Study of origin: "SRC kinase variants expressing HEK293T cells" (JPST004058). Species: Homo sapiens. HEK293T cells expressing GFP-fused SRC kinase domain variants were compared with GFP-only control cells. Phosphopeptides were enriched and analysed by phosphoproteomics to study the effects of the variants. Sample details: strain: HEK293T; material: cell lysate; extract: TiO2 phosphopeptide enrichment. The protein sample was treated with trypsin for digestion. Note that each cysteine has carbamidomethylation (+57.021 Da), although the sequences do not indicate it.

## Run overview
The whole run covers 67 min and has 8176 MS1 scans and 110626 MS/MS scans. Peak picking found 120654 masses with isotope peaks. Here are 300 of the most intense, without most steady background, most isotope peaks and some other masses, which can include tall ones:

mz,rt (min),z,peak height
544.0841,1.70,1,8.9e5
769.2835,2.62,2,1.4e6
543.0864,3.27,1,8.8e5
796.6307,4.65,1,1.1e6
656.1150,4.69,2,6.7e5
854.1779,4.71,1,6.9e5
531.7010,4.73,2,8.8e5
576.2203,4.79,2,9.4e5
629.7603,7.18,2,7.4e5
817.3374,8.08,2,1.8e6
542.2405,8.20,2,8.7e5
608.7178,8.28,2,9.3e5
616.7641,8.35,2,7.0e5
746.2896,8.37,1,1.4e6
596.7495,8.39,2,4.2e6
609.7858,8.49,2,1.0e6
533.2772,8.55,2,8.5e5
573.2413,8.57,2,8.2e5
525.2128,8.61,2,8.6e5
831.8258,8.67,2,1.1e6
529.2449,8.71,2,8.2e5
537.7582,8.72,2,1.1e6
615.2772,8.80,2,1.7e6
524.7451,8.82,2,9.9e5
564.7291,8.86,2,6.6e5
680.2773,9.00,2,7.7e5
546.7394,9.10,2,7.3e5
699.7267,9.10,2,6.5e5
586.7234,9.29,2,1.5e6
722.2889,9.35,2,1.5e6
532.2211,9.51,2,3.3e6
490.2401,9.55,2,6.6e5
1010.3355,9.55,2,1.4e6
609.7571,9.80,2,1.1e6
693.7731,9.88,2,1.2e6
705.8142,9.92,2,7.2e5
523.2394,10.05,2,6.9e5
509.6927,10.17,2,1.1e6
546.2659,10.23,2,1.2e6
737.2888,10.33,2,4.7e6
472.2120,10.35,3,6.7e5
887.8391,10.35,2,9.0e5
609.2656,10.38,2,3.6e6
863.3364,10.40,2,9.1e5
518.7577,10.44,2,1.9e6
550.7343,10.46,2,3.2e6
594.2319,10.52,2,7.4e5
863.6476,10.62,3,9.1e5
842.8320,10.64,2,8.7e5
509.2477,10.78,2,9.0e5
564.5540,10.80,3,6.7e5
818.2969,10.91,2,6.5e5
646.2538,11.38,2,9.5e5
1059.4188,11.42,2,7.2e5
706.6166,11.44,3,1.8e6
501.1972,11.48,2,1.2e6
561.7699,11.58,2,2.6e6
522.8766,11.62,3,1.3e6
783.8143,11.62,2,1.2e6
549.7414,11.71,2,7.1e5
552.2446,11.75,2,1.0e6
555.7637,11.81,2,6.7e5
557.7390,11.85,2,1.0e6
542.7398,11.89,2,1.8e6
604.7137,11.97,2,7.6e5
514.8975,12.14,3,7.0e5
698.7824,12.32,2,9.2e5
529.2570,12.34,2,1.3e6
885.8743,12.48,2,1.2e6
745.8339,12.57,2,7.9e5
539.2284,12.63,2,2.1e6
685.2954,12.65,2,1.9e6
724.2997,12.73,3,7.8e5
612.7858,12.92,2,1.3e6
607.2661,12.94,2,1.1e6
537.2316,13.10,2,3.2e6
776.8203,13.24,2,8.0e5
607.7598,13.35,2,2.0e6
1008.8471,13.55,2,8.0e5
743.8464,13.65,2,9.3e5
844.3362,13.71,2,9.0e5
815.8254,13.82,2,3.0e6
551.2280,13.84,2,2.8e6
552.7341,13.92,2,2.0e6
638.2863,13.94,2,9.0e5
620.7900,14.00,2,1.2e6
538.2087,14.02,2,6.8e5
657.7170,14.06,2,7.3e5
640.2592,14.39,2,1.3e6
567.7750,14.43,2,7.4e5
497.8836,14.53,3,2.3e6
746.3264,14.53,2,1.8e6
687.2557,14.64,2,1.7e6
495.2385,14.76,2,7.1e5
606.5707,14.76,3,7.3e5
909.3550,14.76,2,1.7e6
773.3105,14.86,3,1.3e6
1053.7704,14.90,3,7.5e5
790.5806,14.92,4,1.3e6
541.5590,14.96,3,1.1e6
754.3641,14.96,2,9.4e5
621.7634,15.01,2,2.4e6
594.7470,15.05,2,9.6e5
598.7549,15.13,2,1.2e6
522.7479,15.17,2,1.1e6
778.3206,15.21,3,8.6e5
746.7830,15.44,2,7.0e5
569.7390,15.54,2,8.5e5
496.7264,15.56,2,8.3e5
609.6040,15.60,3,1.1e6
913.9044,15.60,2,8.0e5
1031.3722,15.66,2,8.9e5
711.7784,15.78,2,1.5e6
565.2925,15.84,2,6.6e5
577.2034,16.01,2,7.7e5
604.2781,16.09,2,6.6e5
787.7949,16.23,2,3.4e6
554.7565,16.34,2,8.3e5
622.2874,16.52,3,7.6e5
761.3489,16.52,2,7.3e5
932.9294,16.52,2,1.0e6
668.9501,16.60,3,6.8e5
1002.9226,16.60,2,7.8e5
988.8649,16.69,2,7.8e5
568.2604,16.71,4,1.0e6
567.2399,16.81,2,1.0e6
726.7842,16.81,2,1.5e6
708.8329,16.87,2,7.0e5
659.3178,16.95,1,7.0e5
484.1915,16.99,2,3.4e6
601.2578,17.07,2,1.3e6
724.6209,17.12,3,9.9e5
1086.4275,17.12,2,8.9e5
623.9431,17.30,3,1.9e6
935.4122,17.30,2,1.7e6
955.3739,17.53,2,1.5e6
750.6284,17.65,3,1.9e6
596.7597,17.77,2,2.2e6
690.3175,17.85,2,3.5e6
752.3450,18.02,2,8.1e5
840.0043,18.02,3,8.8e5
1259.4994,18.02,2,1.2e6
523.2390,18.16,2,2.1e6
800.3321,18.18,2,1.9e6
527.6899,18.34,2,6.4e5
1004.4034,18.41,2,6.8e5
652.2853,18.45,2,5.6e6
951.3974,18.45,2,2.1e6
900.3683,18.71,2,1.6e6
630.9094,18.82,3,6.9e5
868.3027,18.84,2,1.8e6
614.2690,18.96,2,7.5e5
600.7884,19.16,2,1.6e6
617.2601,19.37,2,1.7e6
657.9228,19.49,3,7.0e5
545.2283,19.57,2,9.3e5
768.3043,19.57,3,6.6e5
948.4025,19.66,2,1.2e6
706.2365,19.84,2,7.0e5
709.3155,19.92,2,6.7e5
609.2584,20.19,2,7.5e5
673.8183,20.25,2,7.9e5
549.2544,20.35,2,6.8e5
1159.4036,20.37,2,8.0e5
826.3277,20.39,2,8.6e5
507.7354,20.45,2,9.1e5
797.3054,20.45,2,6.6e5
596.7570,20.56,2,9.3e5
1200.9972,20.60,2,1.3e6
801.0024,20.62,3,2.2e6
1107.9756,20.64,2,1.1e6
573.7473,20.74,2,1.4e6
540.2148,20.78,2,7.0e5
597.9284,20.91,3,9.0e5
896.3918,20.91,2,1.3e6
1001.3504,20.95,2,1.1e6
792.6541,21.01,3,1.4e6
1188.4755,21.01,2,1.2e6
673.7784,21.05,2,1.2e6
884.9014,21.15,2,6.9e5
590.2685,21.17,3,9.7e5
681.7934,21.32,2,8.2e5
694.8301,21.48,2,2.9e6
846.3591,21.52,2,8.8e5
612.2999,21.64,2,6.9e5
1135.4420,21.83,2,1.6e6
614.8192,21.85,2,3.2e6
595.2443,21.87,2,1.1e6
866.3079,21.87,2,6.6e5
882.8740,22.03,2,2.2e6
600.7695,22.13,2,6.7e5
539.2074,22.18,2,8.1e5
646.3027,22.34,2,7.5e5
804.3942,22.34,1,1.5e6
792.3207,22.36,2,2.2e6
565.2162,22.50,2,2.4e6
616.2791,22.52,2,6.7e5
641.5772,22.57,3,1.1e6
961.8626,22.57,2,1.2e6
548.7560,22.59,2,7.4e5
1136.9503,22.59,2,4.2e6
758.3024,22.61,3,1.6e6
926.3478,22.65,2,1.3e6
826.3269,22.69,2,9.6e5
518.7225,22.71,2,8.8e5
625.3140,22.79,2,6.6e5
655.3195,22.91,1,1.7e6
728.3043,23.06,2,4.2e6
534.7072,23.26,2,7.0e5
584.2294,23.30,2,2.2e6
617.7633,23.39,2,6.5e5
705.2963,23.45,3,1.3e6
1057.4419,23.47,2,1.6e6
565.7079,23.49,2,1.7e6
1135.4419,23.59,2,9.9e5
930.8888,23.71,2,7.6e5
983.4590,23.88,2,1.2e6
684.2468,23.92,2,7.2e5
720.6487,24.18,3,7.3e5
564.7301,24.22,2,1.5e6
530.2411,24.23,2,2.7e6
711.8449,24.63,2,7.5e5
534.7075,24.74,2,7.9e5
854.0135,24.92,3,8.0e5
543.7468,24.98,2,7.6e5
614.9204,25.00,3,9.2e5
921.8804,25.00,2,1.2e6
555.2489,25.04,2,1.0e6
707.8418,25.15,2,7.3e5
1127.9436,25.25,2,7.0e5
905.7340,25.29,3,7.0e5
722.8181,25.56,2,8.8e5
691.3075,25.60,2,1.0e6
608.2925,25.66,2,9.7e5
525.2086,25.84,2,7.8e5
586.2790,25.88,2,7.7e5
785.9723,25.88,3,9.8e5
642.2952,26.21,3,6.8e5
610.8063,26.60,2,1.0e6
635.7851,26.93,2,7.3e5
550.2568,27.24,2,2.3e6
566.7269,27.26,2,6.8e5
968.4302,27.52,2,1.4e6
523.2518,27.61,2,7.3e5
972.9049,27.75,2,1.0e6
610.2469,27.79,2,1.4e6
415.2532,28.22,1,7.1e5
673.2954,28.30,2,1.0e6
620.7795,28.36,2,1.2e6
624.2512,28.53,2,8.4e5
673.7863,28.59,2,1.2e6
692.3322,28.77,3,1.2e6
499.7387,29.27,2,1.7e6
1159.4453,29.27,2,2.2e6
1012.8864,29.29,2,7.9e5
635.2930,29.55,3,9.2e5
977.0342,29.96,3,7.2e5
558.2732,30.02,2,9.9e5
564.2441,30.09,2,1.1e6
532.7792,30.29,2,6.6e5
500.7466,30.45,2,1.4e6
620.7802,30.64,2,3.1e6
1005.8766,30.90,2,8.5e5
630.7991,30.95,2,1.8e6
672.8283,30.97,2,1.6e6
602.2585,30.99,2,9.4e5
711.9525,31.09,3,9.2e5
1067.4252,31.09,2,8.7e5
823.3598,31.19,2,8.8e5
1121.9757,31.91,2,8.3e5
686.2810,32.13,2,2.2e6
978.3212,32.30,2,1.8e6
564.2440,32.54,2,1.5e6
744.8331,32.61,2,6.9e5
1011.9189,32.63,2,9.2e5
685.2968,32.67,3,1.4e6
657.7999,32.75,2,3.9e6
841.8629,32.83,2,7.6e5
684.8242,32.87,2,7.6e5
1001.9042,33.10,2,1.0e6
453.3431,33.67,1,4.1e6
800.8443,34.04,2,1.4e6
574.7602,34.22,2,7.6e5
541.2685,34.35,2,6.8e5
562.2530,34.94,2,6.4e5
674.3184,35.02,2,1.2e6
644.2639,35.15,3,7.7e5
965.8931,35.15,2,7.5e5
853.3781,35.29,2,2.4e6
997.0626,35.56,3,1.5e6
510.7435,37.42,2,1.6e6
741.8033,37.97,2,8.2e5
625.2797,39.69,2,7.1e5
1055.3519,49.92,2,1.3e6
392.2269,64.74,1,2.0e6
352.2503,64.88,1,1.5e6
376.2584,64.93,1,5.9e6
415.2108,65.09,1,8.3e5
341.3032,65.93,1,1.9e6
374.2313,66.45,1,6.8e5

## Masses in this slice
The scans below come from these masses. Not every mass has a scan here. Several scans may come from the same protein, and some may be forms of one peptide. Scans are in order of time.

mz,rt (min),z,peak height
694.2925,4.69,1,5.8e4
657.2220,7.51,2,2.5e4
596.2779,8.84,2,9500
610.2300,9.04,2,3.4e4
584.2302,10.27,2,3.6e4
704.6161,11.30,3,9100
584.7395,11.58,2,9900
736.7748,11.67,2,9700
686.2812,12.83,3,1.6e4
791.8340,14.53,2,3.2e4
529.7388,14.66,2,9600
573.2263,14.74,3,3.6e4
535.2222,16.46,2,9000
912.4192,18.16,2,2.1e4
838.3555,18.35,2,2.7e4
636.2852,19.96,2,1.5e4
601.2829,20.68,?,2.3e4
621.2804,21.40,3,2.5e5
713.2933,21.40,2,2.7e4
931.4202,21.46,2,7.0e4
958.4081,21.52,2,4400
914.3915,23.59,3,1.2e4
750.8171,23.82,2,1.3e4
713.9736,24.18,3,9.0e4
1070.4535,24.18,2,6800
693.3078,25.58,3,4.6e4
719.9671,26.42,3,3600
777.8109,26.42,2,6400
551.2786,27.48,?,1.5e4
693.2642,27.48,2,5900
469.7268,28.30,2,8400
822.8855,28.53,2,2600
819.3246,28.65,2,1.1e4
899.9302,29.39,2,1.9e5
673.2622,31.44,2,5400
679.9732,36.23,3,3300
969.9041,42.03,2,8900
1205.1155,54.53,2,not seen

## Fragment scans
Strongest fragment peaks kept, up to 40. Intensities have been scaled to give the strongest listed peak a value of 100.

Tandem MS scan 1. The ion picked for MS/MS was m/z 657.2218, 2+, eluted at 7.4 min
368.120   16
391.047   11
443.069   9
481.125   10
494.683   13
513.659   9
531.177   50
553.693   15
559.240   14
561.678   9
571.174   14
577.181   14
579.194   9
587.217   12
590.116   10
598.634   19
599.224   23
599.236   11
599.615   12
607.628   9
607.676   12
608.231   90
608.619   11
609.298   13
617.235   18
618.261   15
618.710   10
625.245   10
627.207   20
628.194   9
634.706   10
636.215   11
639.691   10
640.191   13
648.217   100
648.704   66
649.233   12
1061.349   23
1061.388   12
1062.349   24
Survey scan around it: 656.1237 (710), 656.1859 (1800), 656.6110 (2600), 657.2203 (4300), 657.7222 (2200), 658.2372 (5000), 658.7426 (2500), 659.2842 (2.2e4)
Peaks accounted for: 368.120 -> b3, 531.177 -> y6^2, 608.231 -> precursor-H3PO4^2, 648.217 -> precursor-H2O^2, 648.704 -> precursor-NH3^2, 1061.349 -> y6, 1062.349 -> y6+i
First choice: HDDY[Phospho]Y[Phospho]RER, 0.90
From: Cleavage and polyadenylation specificity factor subunit 6 (CPSF6, Q16630)

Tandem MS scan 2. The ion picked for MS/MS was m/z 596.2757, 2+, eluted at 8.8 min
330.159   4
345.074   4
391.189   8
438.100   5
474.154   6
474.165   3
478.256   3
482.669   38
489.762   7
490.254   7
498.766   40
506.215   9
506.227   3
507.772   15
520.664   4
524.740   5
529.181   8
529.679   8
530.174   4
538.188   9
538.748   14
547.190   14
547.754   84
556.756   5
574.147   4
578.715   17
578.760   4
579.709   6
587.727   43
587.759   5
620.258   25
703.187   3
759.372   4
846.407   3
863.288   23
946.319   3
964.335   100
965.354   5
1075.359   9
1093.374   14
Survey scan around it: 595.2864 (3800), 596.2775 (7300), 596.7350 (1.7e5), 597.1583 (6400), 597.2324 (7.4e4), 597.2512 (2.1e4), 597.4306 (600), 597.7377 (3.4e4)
Peaks accounted for: 506.215 -> y4, 587.759 -> precursor-NH3^2, 759.372 -> y7
First choice: SKCGPVGSDER, 0.60
From: GTPase IMAP family member 2 (GIMAP2, Q9UG22), if the peptide is right

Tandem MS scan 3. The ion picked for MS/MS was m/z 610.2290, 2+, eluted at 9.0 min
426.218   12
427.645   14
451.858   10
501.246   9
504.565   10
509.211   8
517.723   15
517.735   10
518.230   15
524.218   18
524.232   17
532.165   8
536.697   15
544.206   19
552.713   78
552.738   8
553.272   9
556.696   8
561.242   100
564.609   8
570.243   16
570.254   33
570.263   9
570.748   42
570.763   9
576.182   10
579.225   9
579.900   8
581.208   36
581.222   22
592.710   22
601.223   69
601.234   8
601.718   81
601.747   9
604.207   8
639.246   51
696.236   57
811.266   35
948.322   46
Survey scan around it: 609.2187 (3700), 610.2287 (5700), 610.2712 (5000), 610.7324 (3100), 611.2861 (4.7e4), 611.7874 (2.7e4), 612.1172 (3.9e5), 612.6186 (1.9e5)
Peaks accounted for: 524.218 -> b4, 544.206 -> y7-NH3^2, 552.713 -> y7^2, 561.242 -> precursor-H3PO4^2, 581.208 -> y3, 601.223 -> precursor-H2O^2, 601.718 -> precursor-NH3^2, 639.246 -> b5, 696.236 -> y4, 811.266 -> y5, 948.322 -> y6
First choice: DRHDDY[Phospho]YR, 0.50; else DRHDDYY[Phospho]R, 0.45
Positional isomers that this scan does not fully resolve.
From: Cleavage and polyadenylation specificity factor subunit 6 (CPSF6, Q16630)

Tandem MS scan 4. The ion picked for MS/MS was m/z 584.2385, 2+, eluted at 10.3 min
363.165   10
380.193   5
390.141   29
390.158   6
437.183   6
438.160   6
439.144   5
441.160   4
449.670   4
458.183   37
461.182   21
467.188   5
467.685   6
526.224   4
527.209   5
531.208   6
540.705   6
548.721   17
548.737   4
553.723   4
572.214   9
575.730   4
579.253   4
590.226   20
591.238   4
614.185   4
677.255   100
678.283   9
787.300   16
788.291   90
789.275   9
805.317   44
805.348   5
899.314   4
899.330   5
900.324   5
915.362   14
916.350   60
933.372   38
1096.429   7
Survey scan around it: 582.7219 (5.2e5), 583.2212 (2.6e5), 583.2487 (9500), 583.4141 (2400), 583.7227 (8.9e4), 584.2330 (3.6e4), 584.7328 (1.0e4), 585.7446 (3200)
Peaks accounted for: 363.165 -> b3, 390.141 -> y2, 458.183 -> y7-H2O^2, 461.182 -> y3, 467.188 -> y7^2, 548.721 -> y8^2, 572.214 -> y4-H2O, 575.730 -> precursor-NH3^2, 590.226 -> y4, 677.255 -> y5, 787.300 -> y6-H2O, 788.291 -> y6-NH3, 805.317 -> y6, 915.362 -> y7-H2O, 916.350 -> y7-NH3, 933.372 -> y7, 1096.429 -> y8
First choice: AYQQSEAY[Phospho]K, 0.99
From: SWI/SNF-related matrix-associated actin-dependent regulator of chromatin subfamily E member 1-related (HMG20B, Q9P0W2)

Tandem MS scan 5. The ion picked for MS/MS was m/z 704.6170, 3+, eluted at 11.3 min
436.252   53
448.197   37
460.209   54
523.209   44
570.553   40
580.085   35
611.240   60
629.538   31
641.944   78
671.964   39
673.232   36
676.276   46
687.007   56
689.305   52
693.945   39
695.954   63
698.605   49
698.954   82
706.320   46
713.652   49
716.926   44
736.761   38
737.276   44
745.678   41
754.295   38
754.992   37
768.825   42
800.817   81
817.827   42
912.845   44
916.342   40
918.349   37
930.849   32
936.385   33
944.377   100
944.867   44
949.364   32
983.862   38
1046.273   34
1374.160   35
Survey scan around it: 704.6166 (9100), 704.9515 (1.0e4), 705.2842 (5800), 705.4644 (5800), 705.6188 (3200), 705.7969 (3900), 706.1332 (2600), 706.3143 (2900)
Peaks accounted for: 611.240 -> b10-H2O^2, 671.964 -> precursor-H3PO4^3, 698.605 -> precursor-H2O^3, 736.761 -> y11^2, 800.817 -> y12^2, 817.827 -> b13^2, 944.377 -> y15^2
First choice: SHTGEKPY[Phospho]VCEHEGCNK, 0.90
From: Zinc finger protein GLI2 (GLI2, P10070) (or a close relative)

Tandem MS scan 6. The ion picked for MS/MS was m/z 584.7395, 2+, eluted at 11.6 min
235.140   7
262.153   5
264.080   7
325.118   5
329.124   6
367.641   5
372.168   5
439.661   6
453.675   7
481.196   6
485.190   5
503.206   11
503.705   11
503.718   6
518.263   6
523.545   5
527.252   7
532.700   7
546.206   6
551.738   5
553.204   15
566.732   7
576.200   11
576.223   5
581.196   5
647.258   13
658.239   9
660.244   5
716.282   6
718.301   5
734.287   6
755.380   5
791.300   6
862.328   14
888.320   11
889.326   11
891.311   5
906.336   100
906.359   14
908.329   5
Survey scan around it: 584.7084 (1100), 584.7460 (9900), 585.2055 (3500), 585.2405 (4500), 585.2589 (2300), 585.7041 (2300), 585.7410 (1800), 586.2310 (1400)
Peaks accounted for: nothing assigned
First choice: not identified

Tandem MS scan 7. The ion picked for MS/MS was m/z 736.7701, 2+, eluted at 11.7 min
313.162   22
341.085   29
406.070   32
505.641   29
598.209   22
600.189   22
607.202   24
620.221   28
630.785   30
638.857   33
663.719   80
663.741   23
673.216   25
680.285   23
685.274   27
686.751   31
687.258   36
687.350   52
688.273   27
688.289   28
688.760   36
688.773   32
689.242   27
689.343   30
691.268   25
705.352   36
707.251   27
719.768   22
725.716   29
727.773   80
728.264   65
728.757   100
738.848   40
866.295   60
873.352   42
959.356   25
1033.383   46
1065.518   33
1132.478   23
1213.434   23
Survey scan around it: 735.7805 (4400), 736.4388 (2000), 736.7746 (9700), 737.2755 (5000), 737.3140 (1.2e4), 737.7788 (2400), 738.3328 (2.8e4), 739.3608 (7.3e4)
Peaks accounted for: 600.189 -> b4, 663.719 -> b10^2, 728.264 -> precursor-NH3^2, 866.295 -> b6, 873.352 -> y7, 1033.383 -> y8
First choice: PY[Phospho]VCEHEGCNK, 0.99
From: Zinc finger protein GLI2 (GLI2, P10070) (or a close relative)

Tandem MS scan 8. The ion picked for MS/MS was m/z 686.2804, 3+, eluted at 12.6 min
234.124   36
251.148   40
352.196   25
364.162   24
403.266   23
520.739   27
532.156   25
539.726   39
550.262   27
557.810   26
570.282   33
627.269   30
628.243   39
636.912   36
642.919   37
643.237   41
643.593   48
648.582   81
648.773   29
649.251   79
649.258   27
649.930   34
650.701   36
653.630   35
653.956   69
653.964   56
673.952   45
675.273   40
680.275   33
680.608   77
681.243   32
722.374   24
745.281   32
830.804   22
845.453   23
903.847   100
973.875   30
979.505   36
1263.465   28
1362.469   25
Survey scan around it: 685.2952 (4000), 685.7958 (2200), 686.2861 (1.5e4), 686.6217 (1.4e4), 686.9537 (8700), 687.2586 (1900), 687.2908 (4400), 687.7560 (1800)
Peaks accounted for: 251.148 -> b2, 352.196 -> b3, 364.162 -> y3, 550.262 -> b5-H2O, 648.582 -> y14^3, 653.630 -> precursor-H3PO4^3, 653.964 -> precursor-H3PO4^3+i, 680.275 -> precursor-H2O^3, 680.608 -> precursor-NH3^3, 681.243 -> y9^2, 745.281 -> y10^2, 903.847 -> y13^2
First choice: IHTSEKPY[Phospho]EY[Phospho]RECGK, 0.90
From: Zinc finger protein 566 (ZNF566, Q969W8)

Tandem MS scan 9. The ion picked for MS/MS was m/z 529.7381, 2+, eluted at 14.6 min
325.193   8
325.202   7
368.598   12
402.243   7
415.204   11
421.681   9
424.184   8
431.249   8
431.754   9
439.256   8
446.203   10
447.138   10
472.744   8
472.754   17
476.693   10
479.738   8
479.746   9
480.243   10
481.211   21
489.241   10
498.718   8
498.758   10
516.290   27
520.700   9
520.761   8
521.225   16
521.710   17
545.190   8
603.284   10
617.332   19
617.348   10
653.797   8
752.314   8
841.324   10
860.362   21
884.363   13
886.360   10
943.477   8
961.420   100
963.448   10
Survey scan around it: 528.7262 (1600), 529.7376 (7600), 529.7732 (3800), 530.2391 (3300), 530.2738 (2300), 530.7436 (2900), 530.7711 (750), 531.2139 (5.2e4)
Peaks accounted for: 402.243 -> y3, 421.681 -> y6-H2O^2, 481.211 -> y7^2, 516.290 -> y4, 521.225 -> precursor-NH3^2, 617.332 -> y5, 752.314 -> b6-H2O, 860.362 -> y6, 884.363 -> b7, 961.420 -> y7
First choice: PTY[Phospho]TNLNR, 0.99
From: Tubulin alpha-1A chain (TUBA1A, Q71U36) (or a close relative)

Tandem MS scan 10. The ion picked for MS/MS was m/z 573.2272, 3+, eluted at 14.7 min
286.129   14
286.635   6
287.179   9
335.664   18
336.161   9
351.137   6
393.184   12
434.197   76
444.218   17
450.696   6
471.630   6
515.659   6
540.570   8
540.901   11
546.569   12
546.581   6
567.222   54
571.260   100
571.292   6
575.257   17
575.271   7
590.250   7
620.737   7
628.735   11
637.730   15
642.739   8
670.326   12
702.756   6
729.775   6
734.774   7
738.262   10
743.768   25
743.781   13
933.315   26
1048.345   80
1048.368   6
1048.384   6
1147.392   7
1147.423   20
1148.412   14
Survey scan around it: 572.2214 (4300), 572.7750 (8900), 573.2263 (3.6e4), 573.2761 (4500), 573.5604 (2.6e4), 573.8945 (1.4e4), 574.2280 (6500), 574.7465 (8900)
Peaks accounted for: 286.129 -> y5^2, 287.179 -> a3, 335.664 -> y6^2, 393.184 -> y7^2, 434.197 -> y4, 444.218 -> b4, 450.696 -> y8^2, 540.570 -> precursor-H3PO4^3, 540.901 -> precursor-H3PO4^3+i, 567.222 -> precursor-H2O^3, 571.260 -> y5, 575.257 -> b5, 628.735 -> y10-H2O^2, 637.730 -> y10^2, 642.739 -> b10^2, 670.326 -> y6, 734.774 -> b12-H2O^2, 743.768 -> b12^2, 933.315 -> b7, 1048.345 -> b8, 1147.423 -> b9
First choice: SRAEMY[Phospho]DDVHSDGR, 0.99
From: SURP and G-patch domain-containing protein 2 (SUGP2, Q8IX01)

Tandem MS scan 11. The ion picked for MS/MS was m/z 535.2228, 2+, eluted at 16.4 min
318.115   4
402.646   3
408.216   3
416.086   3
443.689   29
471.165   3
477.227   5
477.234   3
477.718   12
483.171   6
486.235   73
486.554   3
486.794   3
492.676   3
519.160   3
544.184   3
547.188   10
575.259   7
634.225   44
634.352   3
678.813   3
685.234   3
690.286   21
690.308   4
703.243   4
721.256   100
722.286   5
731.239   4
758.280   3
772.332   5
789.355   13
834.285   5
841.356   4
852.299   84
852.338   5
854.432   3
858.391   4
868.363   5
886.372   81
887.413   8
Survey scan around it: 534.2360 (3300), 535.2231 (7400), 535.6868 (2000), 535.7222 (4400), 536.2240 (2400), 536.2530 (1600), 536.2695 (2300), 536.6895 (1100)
Peaks accounted for: 416.086 -> internal-DY[Phospho]G, 486.235 -> precursor-H3PO4^2, 544.184 -> internal-DY[Phospho]GK, 575.259 -> y4, 690.286 -> y5, 772.332 -> y6-NH3, 789.355 -> y6, 858.391 -> y7-H3PO4
First choice: LS[Phospho]VDY[Phospho]GKK, 0.99
From: Tubulin alpha-1A chain (TUBA1A, Q71U36) (or a close relative)

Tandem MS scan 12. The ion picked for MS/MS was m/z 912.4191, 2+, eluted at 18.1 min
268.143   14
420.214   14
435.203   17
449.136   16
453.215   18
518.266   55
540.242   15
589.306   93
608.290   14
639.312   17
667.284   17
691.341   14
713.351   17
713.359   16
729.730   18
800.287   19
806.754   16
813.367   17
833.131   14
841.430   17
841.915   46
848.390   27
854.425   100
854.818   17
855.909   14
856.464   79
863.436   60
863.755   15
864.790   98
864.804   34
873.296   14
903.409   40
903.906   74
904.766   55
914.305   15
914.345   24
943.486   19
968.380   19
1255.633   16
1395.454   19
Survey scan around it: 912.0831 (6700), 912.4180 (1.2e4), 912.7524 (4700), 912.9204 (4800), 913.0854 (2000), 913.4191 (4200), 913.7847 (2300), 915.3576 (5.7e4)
Peaks accounted for: 518.266 -> y5, 589.306 -> y6, 639.312 -> b8-H3PO4, 713.359 -> y16-H3PO4^2, 848.390 -> y18^2, 856.464 -> y9, 863.436 -> precursor-H3PO4^2, 903.409 -> precursor-H2O^2, 903.906 -> precursor-NH3^2, 943.486 -> y10, 968.380 -> b11, 1255.633 -> y14
First choice: AGTATS[Phospho]PAGSSPAVAGGTQR, 0.75; else AGTAT[Phospho]SPAGSSPAVAGGTQR, 0.10
Positional isomers that this scan does not fully resolve.
From: Treacle protein (TCOF1, Q13428)

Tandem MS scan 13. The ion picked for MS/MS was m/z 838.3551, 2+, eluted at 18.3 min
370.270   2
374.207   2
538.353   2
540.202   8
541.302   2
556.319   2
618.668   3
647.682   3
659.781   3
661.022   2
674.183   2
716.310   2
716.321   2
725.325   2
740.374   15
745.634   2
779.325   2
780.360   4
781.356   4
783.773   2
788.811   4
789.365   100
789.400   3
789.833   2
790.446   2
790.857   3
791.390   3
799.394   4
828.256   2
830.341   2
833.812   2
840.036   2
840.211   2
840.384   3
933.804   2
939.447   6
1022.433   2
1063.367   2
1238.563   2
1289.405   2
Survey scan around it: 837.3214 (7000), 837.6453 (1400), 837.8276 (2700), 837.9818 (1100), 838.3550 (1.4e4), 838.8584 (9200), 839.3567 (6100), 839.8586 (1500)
Peaks accounted for: 540.202 -> y4, 541.302 -> y5-H3PO4, 556.319 -> b6, 716.310 -> b15-H3PO4^2, 725.325 -> y15-H3PO4^2, 779.325 -> y7-H3PO4, 789.365 -> precursor-H3PO4^2, 799.394 -> b9, 939.447 -> b11-H3PO4, 1022.433 -> y10-H3PO4, 1063.367 -> y9
First choice: KLGAGEGGEAS[Phospho]VS[Phospho]PEK, 0.90
From: Treacle protein (TCOF1, Q13428)

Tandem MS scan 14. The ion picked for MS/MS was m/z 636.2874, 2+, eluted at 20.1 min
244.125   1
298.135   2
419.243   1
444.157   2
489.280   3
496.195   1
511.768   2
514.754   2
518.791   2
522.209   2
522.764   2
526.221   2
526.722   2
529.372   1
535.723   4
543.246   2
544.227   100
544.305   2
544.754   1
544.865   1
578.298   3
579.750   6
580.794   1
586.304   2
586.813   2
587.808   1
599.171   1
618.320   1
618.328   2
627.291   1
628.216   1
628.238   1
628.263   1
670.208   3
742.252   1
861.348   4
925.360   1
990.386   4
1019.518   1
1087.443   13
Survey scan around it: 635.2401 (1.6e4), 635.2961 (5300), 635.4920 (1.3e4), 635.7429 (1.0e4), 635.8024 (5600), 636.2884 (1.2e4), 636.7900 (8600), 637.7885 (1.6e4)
Peaks accounted for: 489.280 -> y5, 535.723 -> y9-NH3^2, 544.227 -> y9^2, 579.750 -> y10^2, 599.171 -> internal-PEY[Phospho]E, 618.320 -> y6, 627.291 -> precursor-H2O^2, 670.208 -> internal-PEY[Phospho]EA, 861.348 -> y7, 925.360 -> b8, 990.386 -> y8, 1087.443 -> y9
First choice: LAPEY[Phospho]EAAATR, 0.99
From: Protein disulfide-isomerase A3 (PDIA3, P30101)

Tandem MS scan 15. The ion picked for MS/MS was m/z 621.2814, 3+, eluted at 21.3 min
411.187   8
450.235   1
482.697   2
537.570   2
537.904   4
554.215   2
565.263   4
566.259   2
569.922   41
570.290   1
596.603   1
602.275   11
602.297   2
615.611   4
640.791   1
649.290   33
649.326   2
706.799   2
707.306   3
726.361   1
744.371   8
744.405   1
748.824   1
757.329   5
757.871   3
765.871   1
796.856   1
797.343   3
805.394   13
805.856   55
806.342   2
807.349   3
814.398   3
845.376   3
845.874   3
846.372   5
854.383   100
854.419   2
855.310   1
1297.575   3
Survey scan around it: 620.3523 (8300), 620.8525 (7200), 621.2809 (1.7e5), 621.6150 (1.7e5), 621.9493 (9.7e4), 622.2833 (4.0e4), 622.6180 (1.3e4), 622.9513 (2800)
Peaks accounted for: 411.187 -> internal-PPTD, 450.235 -> b5, 537.570 -> y13^3, 537.904 -> y13^3+i, 554.215 -> internal-PY[Phospho]GR, 565.263 -> b6, 569.922 -> y14^3, 602.275 -> y15^3, 615.611 -> precursor-NH3^3, 649.290 -> y10^2, 706.799 -> y11^2, 707.306 -> y11^2+i, 726.361 -> y6-H2O, 744.371 -> y6, 757.329 -> y12^2, 796.856 -> y13-H2O^2, 797.343 -> y13-NH3^2, 805.856 -> y13^2, 845.376 -> y14-H2O^2, 845.874 -> y14-NH3^2, 846.372 -> y14-NH3^2+i, 854.383 -> y14^2, 1297.575 -> y10
First choice: GPPPTDPY[Phospho]GRPPPYDR, 0.90
From: Cleavage and polyadenylation specificity factor subunit 6 (CPSF6, Q16630)

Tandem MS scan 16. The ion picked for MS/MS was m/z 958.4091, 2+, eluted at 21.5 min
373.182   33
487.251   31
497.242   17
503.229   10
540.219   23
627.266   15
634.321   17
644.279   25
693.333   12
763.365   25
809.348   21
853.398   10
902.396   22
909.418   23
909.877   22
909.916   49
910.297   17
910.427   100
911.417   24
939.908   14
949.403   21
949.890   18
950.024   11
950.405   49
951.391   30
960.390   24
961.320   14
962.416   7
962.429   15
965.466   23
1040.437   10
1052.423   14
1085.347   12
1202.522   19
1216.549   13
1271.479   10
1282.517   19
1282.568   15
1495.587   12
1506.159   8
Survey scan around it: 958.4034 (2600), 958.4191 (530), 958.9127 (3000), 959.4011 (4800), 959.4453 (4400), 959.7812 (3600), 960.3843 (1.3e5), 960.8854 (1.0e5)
Peaks accounted for: 634.321 -> y5, 763.365 -> y6, 853.398 -> b9-H3PO4, 909.418 -> precursor-H3PO4^2, 909.916 -> precursor-H3PO4^2+i, 949.403 -> precursor-H2O^2, 949.890 -> precursor-NH3^2, 965.466 -> y8, 1052.423 -> b10, 1282.517 -> b12
First choice: HSLNSSSAS[Phospho]TTEPDFQK, 0.20; else HSLNSSS[Phospho]ASTTEPDFQK, 0.20; else HSLNS[Phospho]SSASTTEPDFQK, 0.15; else HSLNSS[Phospho]SASTTEPDFQK, 0.15
Positional isomers that this scan does not fully resolve.
From: Leucine-rich PPR motif-containing protein, mitochondrial (LRPPRC, P42704), if the peptide is right

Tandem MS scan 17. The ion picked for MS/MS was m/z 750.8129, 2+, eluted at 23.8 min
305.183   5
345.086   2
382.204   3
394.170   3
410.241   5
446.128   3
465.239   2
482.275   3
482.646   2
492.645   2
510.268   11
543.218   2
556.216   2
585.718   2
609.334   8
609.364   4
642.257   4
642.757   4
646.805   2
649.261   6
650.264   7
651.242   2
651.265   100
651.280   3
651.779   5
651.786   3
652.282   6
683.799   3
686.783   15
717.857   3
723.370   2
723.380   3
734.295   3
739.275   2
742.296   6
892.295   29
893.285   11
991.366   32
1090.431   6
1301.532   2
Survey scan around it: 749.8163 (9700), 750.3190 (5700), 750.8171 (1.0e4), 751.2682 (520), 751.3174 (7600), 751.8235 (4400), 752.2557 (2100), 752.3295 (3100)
Peaks accounted for: 305.183 -> y3, 345.086 -> internal-Y[Phospho]T, 394.170 -> b5-NH3, 410.241 -> internal-PNVV, 482.275 -> a6, 510.268 -> b6, 556.216 -> internal-NVVY[Phospho], 609.334 -> b7, 642.257 -> y10-H2O^2, 642.757 -> y10-NH3^2, 649.261 -> y5, 651.265 -> y10^2, 686.783 -> y11^2, 742.296 -> precursor-NH3^2, 892.295 -> y6, 991.366 -> y7, 1090.431 -> y8, 1301.532 -> y10
First choice: GAAPNVVY[Phospho]TY[Phospho]TGK, 0.98
From: Cleavage and polyadenylation specificity factor subunit 6 (CPSF6, Q16630)

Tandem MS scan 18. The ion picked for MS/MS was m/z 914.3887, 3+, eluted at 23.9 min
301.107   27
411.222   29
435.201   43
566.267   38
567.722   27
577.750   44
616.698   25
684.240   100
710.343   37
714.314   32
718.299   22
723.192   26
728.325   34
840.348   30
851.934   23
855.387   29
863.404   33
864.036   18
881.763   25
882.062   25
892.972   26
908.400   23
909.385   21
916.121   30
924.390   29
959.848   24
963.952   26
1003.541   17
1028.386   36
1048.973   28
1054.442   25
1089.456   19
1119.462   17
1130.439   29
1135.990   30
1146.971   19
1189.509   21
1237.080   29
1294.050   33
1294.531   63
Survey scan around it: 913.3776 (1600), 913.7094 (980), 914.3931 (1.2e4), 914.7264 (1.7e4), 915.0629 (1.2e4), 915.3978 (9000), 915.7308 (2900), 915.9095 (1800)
Peaks accounted for: 908.400 -> precursor-H2O^3, 1048.973 -> y18^2, 1054.442 -> y9, 1294.050 -> y22^2
First choice: GPPPT[Phospho]DPYGRPPPYDRGDY[Phospho]GPPGR, 0.20; else GPPPTDPY[Phospho]GRPPPYDRGDY[Phospho]GPPGR, 0.15; else GPPPTDPYGRPPPY[Phospho]DRGDY[Phospho]GPPGR, 0.10
Positional isomers that this scan does not fully resolve.
From: Cleavage and polyadenylation specificity factor subunit 6 (CPSF6, Q16630), if the peptide is right

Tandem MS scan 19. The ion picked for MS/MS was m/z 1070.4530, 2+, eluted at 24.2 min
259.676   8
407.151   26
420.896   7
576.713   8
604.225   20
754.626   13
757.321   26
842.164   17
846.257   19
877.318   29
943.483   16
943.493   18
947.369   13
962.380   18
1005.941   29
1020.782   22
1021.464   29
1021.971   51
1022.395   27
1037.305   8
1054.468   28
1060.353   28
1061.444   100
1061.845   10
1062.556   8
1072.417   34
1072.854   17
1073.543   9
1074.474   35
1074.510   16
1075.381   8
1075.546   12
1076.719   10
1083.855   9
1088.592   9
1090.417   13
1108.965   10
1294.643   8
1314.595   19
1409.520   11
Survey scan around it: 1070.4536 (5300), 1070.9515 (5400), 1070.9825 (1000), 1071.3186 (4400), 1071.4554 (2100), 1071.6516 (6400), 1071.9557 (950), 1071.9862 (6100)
Peaks accounted for: 846.257 -> b6, 877.318 -> b15^2, 943.483 -> y9, 962.380 -> b8-H3PO4, 1005.941 -> y17^2, 1021.464 -> precursor-H3PO4^2, 1021.971 -> precursor-H3PO4^2+i, 1060.353 -> b8, 1061.444 -> precursor-H2O^2, 1294.643 -> y12
First choice: ES[Phospho]RDYDVDHPGEADSVLR, 0.55; else ESRDY[Phospho]DVDHPGEADSVLR, 0.35
Positional isomers that this scan does not fully resolve.
From: SURP and G-patch domain-containing protein 2 (SUGP2, Q8IX01)

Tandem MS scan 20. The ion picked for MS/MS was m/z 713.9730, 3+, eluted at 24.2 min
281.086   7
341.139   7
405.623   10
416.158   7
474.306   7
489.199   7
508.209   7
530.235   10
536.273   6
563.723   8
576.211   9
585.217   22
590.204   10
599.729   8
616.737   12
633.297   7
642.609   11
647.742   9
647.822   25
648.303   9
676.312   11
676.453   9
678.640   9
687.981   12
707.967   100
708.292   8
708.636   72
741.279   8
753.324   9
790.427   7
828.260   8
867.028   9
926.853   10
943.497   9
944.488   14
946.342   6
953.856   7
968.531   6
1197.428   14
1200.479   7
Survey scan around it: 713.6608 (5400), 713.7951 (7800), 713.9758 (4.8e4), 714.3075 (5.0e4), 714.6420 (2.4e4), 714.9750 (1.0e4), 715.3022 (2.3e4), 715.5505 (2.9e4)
Peaks accounted for: 474.306 -> y4, 590.204 -> b9-H2O^2, 647.742 -> b10^2, 647.822 -> y12^2, 707.967 -> precursor-H2O^3, 708.292 -> precursor-NH3^3, 828.260 -> b6-H2O, 926.853 -> b16^2, 943.497 -> y9, 1197.428 -> b9
First choice: ESRDY[Phospho]DVDHPGEADSVLR, 0.85
From: SURP and G-patch domain-containing protein 2 (SUGP2, Q8IX01)

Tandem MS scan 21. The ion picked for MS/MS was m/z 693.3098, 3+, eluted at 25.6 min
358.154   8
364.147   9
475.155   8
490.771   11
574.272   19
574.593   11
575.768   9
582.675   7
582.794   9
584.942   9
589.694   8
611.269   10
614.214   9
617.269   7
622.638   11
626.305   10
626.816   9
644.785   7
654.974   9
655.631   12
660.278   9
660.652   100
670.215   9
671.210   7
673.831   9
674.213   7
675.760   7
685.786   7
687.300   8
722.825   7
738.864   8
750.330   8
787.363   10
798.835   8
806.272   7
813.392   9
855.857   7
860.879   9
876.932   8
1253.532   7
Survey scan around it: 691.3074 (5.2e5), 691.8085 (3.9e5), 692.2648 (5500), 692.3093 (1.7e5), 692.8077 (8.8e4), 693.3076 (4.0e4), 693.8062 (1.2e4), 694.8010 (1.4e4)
Peaks accounted for: 358.154 -> b3, 364.147 -> internal-EFS, 490.771 -> y8^2, 574.272 -> y9^2, 582.794 -> y10-H3PO4^2, 617.269 -> y15^3, 626.305 -> y11-H3PO4^2, 660.652 -> precursor-H3PO4^3, 687.300 -> precursor-H2O^3, 787.363 -> y13^2, 798.835 -> b13^2, 860.879 -> y14^2
First choice: DLEFSHSDS[Phospho]RDQVIGHR, 0.90
From: SURP and G-patch domain-containing protein 2 (SUGP2, Q8IX01)

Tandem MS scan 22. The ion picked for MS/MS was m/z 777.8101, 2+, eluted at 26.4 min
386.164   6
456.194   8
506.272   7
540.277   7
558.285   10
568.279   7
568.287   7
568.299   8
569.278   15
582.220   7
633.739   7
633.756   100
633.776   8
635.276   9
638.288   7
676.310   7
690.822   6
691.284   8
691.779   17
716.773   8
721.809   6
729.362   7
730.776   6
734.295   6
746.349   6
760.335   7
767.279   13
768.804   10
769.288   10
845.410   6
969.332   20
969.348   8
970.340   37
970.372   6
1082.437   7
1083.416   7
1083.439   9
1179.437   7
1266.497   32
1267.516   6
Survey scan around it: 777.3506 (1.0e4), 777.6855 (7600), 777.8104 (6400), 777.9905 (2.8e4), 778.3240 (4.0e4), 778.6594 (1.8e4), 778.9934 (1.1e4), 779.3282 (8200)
Peaks accounted for: 386.164 -> b4, 568.279 -> b6-H2O, 633.756 -> y10^2, 734.295 -> y12^2, 767.279 -> y5, 768.804 -> precursor-H2O^2, 769.288 -> precursor-NH3^2, 969.332 -> y7, 1082.437 -> y8, 1083.439 -> y8+i, 1266.497 -> y10
First choice: SSNPSISDDSY[Phospho]FR, 0.98
From: SURP and G-patch domain-containing protein 2 (SUGP2, Q8IX01)

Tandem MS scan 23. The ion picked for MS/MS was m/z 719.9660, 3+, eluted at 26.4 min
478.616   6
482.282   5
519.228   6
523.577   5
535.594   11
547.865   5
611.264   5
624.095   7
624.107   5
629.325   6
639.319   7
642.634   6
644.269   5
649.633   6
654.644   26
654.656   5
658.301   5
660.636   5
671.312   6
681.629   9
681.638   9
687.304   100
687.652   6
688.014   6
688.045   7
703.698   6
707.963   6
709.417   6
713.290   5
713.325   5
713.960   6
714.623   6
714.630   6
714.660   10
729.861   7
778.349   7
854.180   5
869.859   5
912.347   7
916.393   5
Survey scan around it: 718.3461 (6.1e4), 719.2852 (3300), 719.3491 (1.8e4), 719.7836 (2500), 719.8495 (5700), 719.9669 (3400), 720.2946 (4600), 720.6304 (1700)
Peaks accounted for: 482.282 -> y4, 687.304 -> precursor-H3PO4^3, 709.417 -> y6, 713.960 -> precursor-H2O^3, 778.349 -> y13-H3PO4^2, 916.393 -> y15-H3PO4^2
First choice: DLEFS[Phospho]HS[Phospho]DSRDQVIGHR, 0.50; else DLEFS[Phospho]HSDS[Phospho]RDQVIGHR, 0.25; else DLEFSHS[Phospho]DS[Phospho]RDQVIGHR, 0.15
Positional isomers that this scan does not fully resolve.
From: SURP and G-patch domain-containing protein 2 (SUGP2, Q8IX01)

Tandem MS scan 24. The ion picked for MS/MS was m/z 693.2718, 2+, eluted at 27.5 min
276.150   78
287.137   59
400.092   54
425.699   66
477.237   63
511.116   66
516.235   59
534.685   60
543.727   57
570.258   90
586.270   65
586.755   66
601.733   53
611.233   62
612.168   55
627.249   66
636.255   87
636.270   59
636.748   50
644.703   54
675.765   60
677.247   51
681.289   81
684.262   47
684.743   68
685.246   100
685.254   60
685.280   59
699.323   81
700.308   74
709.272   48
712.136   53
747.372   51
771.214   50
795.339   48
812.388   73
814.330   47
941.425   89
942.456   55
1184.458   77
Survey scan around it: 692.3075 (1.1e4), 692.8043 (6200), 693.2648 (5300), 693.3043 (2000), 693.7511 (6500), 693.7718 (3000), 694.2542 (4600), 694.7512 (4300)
Peaks accounted for: 276.150 -> y2, 570.258 -> y4, 627.249 -> y9-H2O^2, 636.255 -> y9^2, 681.289 -> y5-H2O, 684.262 -> precursor-H2O^2, 812.388 -> y6, 941.425 -> y7, 1184.458 -> y8
First choice: NSY[Phospho]EIEYMEK, 0.80; else NS[Phospho]YEIEYMEK, 0.15
Positional isomers that this scan does not fully resolve.
From: Transforming acidic coiled-coil-containing protein 2 (TACC2, O95359)

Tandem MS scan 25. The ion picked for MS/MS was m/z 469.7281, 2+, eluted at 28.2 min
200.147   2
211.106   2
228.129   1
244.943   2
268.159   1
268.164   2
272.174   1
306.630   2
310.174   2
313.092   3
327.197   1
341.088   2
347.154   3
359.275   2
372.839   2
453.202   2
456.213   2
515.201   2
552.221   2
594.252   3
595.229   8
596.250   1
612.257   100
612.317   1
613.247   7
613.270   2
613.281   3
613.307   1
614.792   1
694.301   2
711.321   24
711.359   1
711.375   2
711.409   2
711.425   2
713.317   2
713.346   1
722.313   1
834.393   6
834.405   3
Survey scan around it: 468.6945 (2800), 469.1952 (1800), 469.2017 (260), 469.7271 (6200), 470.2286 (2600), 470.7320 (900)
Peaks accounted for: 211.106 -> b2-NH3, 272.174 -> y2, 306.630 -> y4^2, 310.174 -> b3-NH3, 313.092 -> internal-PY[Phospho]-CO, 327.197 -> b3, 341.088 -> internal-PY[Phospho], 515.201 -> y3, 595.229 -> y4-NH3, 612.257 -> y4, 694.301 -> y5-NH3, 711.321 -> y5
First choice: NLVPY[Phospho]PR, 0.98
From: Tubulin alpha-1A chain (TUBA1A, Q71U36) (or a close relative)

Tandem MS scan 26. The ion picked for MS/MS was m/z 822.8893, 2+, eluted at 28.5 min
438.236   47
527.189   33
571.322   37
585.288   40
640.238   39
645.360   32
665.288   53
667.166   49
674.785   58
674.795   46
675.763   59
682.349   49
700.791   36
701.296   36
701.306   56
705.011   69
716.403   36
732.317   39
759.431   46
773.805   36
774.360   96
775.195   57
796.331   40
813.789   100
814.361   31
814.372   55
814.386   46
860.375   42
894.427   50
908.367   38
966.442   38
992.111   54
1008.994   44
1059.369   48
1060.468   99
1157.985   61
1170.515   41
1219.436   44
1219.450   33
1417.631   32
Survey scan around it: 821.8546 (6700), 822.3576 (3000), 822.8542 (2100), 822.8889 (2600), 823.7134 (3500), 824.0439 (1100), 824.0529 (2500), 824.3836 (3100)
Peaks accounted for: 438.236 -> b4-H2O, 571.322 -> y5, 585.288 -> b5, 682.349 -> b6, 814.372 -> precursor-NH3^2, 1060.468 -> y9, 1170.515 -> b10-NH3, 1417.631 -> y12
First choice: QVVEEPS[Phospho]PQLPADR, 0.90
From: Dual specificity mitogen-activated protein kinase kinase 3 (MAP2K3, P46734)

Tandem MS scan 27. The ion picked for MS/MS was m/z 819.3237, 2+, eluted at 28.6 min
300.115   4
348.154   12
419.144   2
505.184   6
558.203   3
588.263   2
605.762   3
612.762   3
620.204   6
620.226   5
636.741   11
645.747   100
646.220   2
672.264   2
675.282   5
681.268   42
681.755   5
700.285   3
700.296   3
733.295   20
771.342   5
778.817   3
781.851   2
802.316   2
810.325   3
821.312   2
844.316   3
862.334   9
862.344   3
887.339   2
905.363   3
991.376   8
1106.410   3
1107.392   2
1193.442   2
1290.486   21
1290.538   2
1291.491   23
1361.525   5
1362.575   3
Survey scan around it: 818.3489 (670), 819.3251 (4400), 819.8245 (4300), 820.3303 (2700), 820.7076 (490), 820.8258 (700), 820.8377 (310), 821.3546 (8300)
Peaks accounted for: 348.154 -> b3, 505.184 -> y3, 558.203 -> internal-PSDEE, 620.204 -> y4, 636.741 -> y10-H2O^2, 645.747 -> y10^2, 672.264 -> y11-H2O^2, 681.268 -> y11^2, 733.295 -> y5, 810.325 -> precursor-H2O^2, 844.316 -> y6-H2O, 862.334 -> y6, 887.339 -> b8-H2O, 905.363 -> b8, 991.376 -> y7, 1106.410 -> y8, 1193.442 -> y9, 1290.486 -> y10, 1291.491 -> y10+i, 1361.525 -> y11
First choice: EFAPSDEELDSY[Phospho]R, 0.99
From: Sperm-associated antigen 7 (SPAG7, O75391)

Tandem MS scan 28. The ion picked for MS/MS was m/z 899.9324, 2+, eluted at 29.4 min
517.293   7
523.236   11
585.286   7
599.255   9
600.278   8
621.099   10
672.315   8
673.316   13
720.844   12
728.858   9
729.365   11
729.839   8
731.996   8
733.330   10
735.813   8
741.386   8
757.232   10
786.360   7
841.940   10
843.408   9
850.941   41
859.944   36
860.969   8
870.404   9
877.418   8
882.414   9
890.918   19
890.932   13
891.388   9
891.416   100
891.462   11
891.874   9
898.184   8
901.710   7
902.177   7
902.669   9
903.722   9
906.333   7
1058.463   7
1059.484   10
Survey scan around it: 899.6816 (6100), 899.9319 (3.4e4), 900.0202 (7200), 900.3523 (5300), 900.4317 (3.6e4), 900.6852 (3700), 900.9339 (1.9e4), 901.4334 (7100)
Peaks accounted for: 585.286 -> b5, 741.386 -> b6, 786.360 -> y12^2, 850.941 -> precursor-H3PO4^2, 890.918 -> precursor-H2O^2, 891.416 -> precursor-NH3^2, 1058.463 -> y8
First choice: NLDIERPTY[Phospho]TNLNR, 0.80; else NLDIERPT[Phospho]YTNLNR, 0.05
Positional isomers that this scan does not fully resolve.
From: Tubulin alpha-1A chain (TUBA1A, Q71U36) (or a close relative)

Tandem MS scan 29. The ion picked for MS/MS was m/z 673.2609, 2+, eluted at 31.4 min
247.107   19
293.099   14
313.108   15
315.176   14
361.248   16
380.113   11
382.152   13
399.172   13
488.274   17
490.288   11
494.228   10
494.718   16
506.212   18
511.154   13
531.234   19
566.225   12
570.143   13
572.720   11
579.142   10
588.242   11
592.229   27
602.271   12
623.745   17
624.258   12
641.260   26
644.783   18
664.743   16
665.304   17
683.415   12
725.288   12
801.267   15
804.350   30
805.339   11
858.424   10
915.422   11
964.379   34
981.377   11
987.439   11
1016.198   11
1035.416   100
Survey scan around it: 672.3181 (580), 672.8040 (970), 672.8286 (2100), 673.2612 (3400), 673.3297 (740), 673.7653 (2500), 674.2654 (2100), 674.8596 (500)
Peaks accounted for: 247.107 -> b2-CH4SO, 293.099 -> b2-H2O, 531.234 -> y3, 641.260 -> precursor-CH4SO^2, 664.743 -> precursor-NH3^2, 804.350 -> y5, 964.379 -> y6, 1035.416 -> y7
First choice: YM[Oxidation]ACCLLY[Phospho]R, 0.99
From: Tubulin alpha-1A chain (TUBA1A, Q71U36) (or a close relative)

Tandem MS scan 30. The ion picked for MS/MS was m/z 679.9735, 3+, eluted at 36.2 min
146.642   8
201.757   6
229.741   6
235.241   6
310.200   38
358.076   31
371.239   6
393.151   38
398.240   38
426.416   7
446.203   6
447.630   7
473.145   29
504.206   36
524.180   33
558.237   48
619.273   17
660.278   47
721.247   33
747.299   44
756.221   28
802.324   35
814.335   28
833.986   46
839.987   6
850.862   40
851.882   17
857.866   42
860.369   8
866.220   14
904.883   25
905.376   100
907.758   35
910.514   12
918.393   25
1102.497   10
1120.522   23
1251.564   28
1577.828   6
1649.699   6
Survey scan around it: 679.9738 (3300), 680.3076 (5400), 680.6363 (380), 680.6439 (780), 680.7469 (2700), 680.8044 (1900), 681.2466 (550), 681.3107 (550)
Peaks accounted for: 860.369 -> y6, 904.883 -> y14^2, 918.393 -> b8, 1120.522 -> y8, 1251.564 -> y9
First choice: TKPSDEEMLFIYGHY[Phospho]K, 0.60; else TKPSDEEMLFIY[Phospho]GHYK, 0.30
Positional isomers that this scan does not fully resolve.
From: Acyl-CoA-binding protein (DBI, P07108)

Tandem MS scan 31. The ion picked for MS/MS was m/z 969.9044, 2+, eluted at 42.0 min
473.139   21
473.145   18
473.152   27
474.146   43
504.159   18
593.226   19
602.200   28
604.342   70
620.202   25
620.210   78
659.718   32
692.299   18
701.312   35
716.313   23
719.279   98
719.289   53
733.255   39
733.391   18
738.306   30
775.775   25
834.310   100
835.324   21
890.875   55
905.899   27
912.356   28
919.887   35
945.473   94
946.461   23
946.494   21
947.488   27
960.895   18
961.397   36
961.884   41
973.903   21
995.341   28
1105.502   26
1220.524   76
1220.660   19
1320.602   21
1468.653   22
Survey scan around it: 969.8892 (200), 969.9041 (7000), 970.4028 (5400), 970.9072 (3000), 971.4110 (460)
Peaks accounted for: 473.145 -> b4, 602.200 -> b5-H2O, 604.342 -> y5, 620.210 -> b5, 719.279 -> b6, 733.391 -> y6, 834.310 -> b7, 890.875 -> y14^2, 945.473 -> y8, 960.895 -> precursor-H2O^2, 961.397 -> precursor-NH3^2, 1105.502 -> y9, 1220.524 -> y10
First choice: TGY[Phospho]AFVDCPDESWALK, 0.99
From: Insulin-like growth factor 2 mRNA-binding protein 3 (IGF2BP3, O00425)

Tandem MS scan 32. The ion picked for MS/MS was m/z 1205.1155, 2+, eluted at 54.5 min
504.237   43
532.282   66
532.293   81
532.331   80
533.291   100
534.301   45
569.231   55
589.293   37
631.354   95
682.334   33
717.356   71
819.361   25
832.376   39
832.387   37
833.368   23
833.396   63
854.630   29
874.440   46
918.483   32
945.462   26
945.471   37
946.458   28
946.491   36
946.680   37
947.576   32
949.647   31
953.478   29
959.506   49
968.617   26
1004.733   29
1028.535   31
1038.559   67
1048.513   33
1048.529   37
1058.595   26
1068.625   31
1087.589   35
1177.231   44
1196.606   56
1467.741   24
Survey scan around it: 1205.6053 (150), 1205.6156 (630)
Peaks accounted for: 504.237 -> b5, 532.293 -> y4, 631.354 -> y5, 717.356 -> b7, 832.387 -> b8, 945.471 -> b9, 953.478 -> y16^2, 1087.589 -> y9, 1196.606 -> precursor-NH3^2
First choice: FDGALNVDLTEFQTNLVPYPR, 0.90
From: Tubulin alpha-1A chain (TUBA1A, Q71U36) (or a close relative)

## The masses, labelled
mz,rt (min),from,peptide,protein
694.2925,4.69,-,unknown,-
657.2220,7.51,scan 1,HDDY[Phospho]Y[Phospho]RER,CPSF6
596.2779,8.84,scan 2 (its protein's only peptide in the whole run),SKCGPVGSDER (uncertain),"GIMAP2, if the peptide is right (rests on one peptide)"
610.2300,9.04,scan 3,DRHDDY[Phospho]YR (site uncertain),CPSF6
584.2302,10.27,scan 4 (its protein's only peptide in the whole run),AYQQSEAY[Phospho]K,HMG20B (rests on one peptide)
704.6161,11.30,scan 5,SHTGEKPY[Phospho]VCEHEGCNK,GLI2 (or a close relative)
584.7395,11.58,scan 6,unknown,-
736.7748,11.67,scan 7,PY[Phospho]VCEHEGCNK,GLI2 (or a close relative)
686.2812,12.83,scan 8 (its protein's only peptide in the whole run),IHTSEKPY[Phospho]EY[Phospho]RECGK,ZNF566 (rests on one peptide)
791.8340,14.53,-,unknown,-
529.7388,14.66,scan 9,PTY[Phospho]TNLNR,TUBA1A (or a close relative)
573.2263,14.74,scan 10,SRAEMY[Phospho]DDVHSDGR,SUGP2
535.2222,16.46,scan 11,LS[Phospho]VDY[Phospho]GKK,TUBA1A (or a close relative)
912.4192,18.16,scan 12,AGTATS[Phospho]PAGSSPAVAGGTQR (site uncertain),TCOF1
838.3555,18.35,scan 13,KLGAGEGGEAS[Phospho]VS[Phospho]PEK,TCOF1
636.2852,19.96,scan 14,LAPEY[Phospho]EAAATR,PDIA3
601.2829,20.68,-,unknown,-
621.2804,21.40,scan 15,GPPPTDPY[Phospho]GRPPPYDR,CPSF6
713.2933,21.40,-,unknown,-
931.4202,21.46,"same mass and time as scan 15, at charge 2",GPPPTDPY[Phospho]GRPPPYDR,CPSF6
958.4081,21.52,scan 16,HSLNSSSAS[Phospho]TTEPDFQK (only a guess),"LRPPRC, if the peptide is right"
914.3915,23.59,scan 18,GPPPT[Phospho]DPYGRPPPYDRGDY[Phospho]GPPGR (only a guess),"CPSF6, if the peptide is right"
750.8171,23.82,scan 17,GAAPNVVY[Phospho]TY[Phospho]TGK,CPSF6
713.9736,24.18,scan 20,ESRDY[Phospho]DVDHPGEADSVLR,SUGP2
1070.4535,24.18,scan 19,ES[Phospho]RDYDVDHPGEADSVLR (site uncertain),SUGP2
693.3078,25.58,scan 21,DLEFSHSDS[Phospho]RDQVIGHR,SUGP2
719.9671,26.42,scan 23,DLEFS[Phospho]HS[Phospho]DSRDQVIGHR (site uncertain),SUGP2
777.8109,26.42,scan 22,SSNPSISDDSY[Phospho]FR,SUGP2
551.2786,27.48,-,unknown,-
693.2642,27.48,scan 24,NSY[Phospho]EIEYMEK (site uncertain),TACC2
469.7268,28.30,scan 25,NLVPY[Phospho]PR,TUBA1A (or a close relative)
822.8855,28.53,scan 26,QVVEEPS[Phospho]PQLPADR,MAP2K3
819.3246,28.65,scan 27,EFAPSDEELDSY[Phospho]R,SPAG7
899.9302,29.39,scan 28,NLDIERPTY[Phospho]TNLNR (site uncertain),TUBA1A (or a close relative)
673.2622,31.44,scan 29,YM[Oxidation]ACCLLY[Phospho]R,TUBA1A (or a close relative)
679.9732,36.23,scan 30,TKPSDEEMLFIYGHY[Phospho]K (site uncertain),DBI
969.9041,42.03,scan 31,TGY[Phospho]AFVDCPDESWALK,IGF2BP3
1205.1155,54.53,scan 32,FDGALNVDLTEFQTNLVPYPR,TUBA1A (or a close relative)

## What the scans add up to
- Scans 1, 3, 15 and 17: 4 peptides of Cleavage and polyadenylation specificity factor subunit 6 (CPSF6, Q16630). These scans cover residues 67-79, 377-392 and 515-524 of its 551 residues. Scan 18 may belong here too.
- Scans 5 and 7: 2 peptides of Zinc finger protein GLI2 (GLI2, P10070). These scans cover residues 526-542 of its 1586 residues. Each could also come from a close relative.
- Scans 9, 11, 25, 28, 29 and 32: 6 peptides of Tubulin alpha-1A chain (TUBA1A, Q71U36). These scans cover residues 157-164, 216-229, 244-264 and 312-320 of its 451 residues. Each could also come from a close relative.
- Scans 10, 19, 20, 21, 22 and 23: 4 peptides of SURP and G-patch domain-containing protein 2 (SUGP2, Q8IX01). These scans cover residues 49-62, 92-104, 110-126 and 187-204 of its 1082 residues.
- Scans 12 and 13: 2 peptides of Treacle protein (TCOF1, Q13428). These scans cover residues 669-688 and 1366-1381 of its 1488 residues.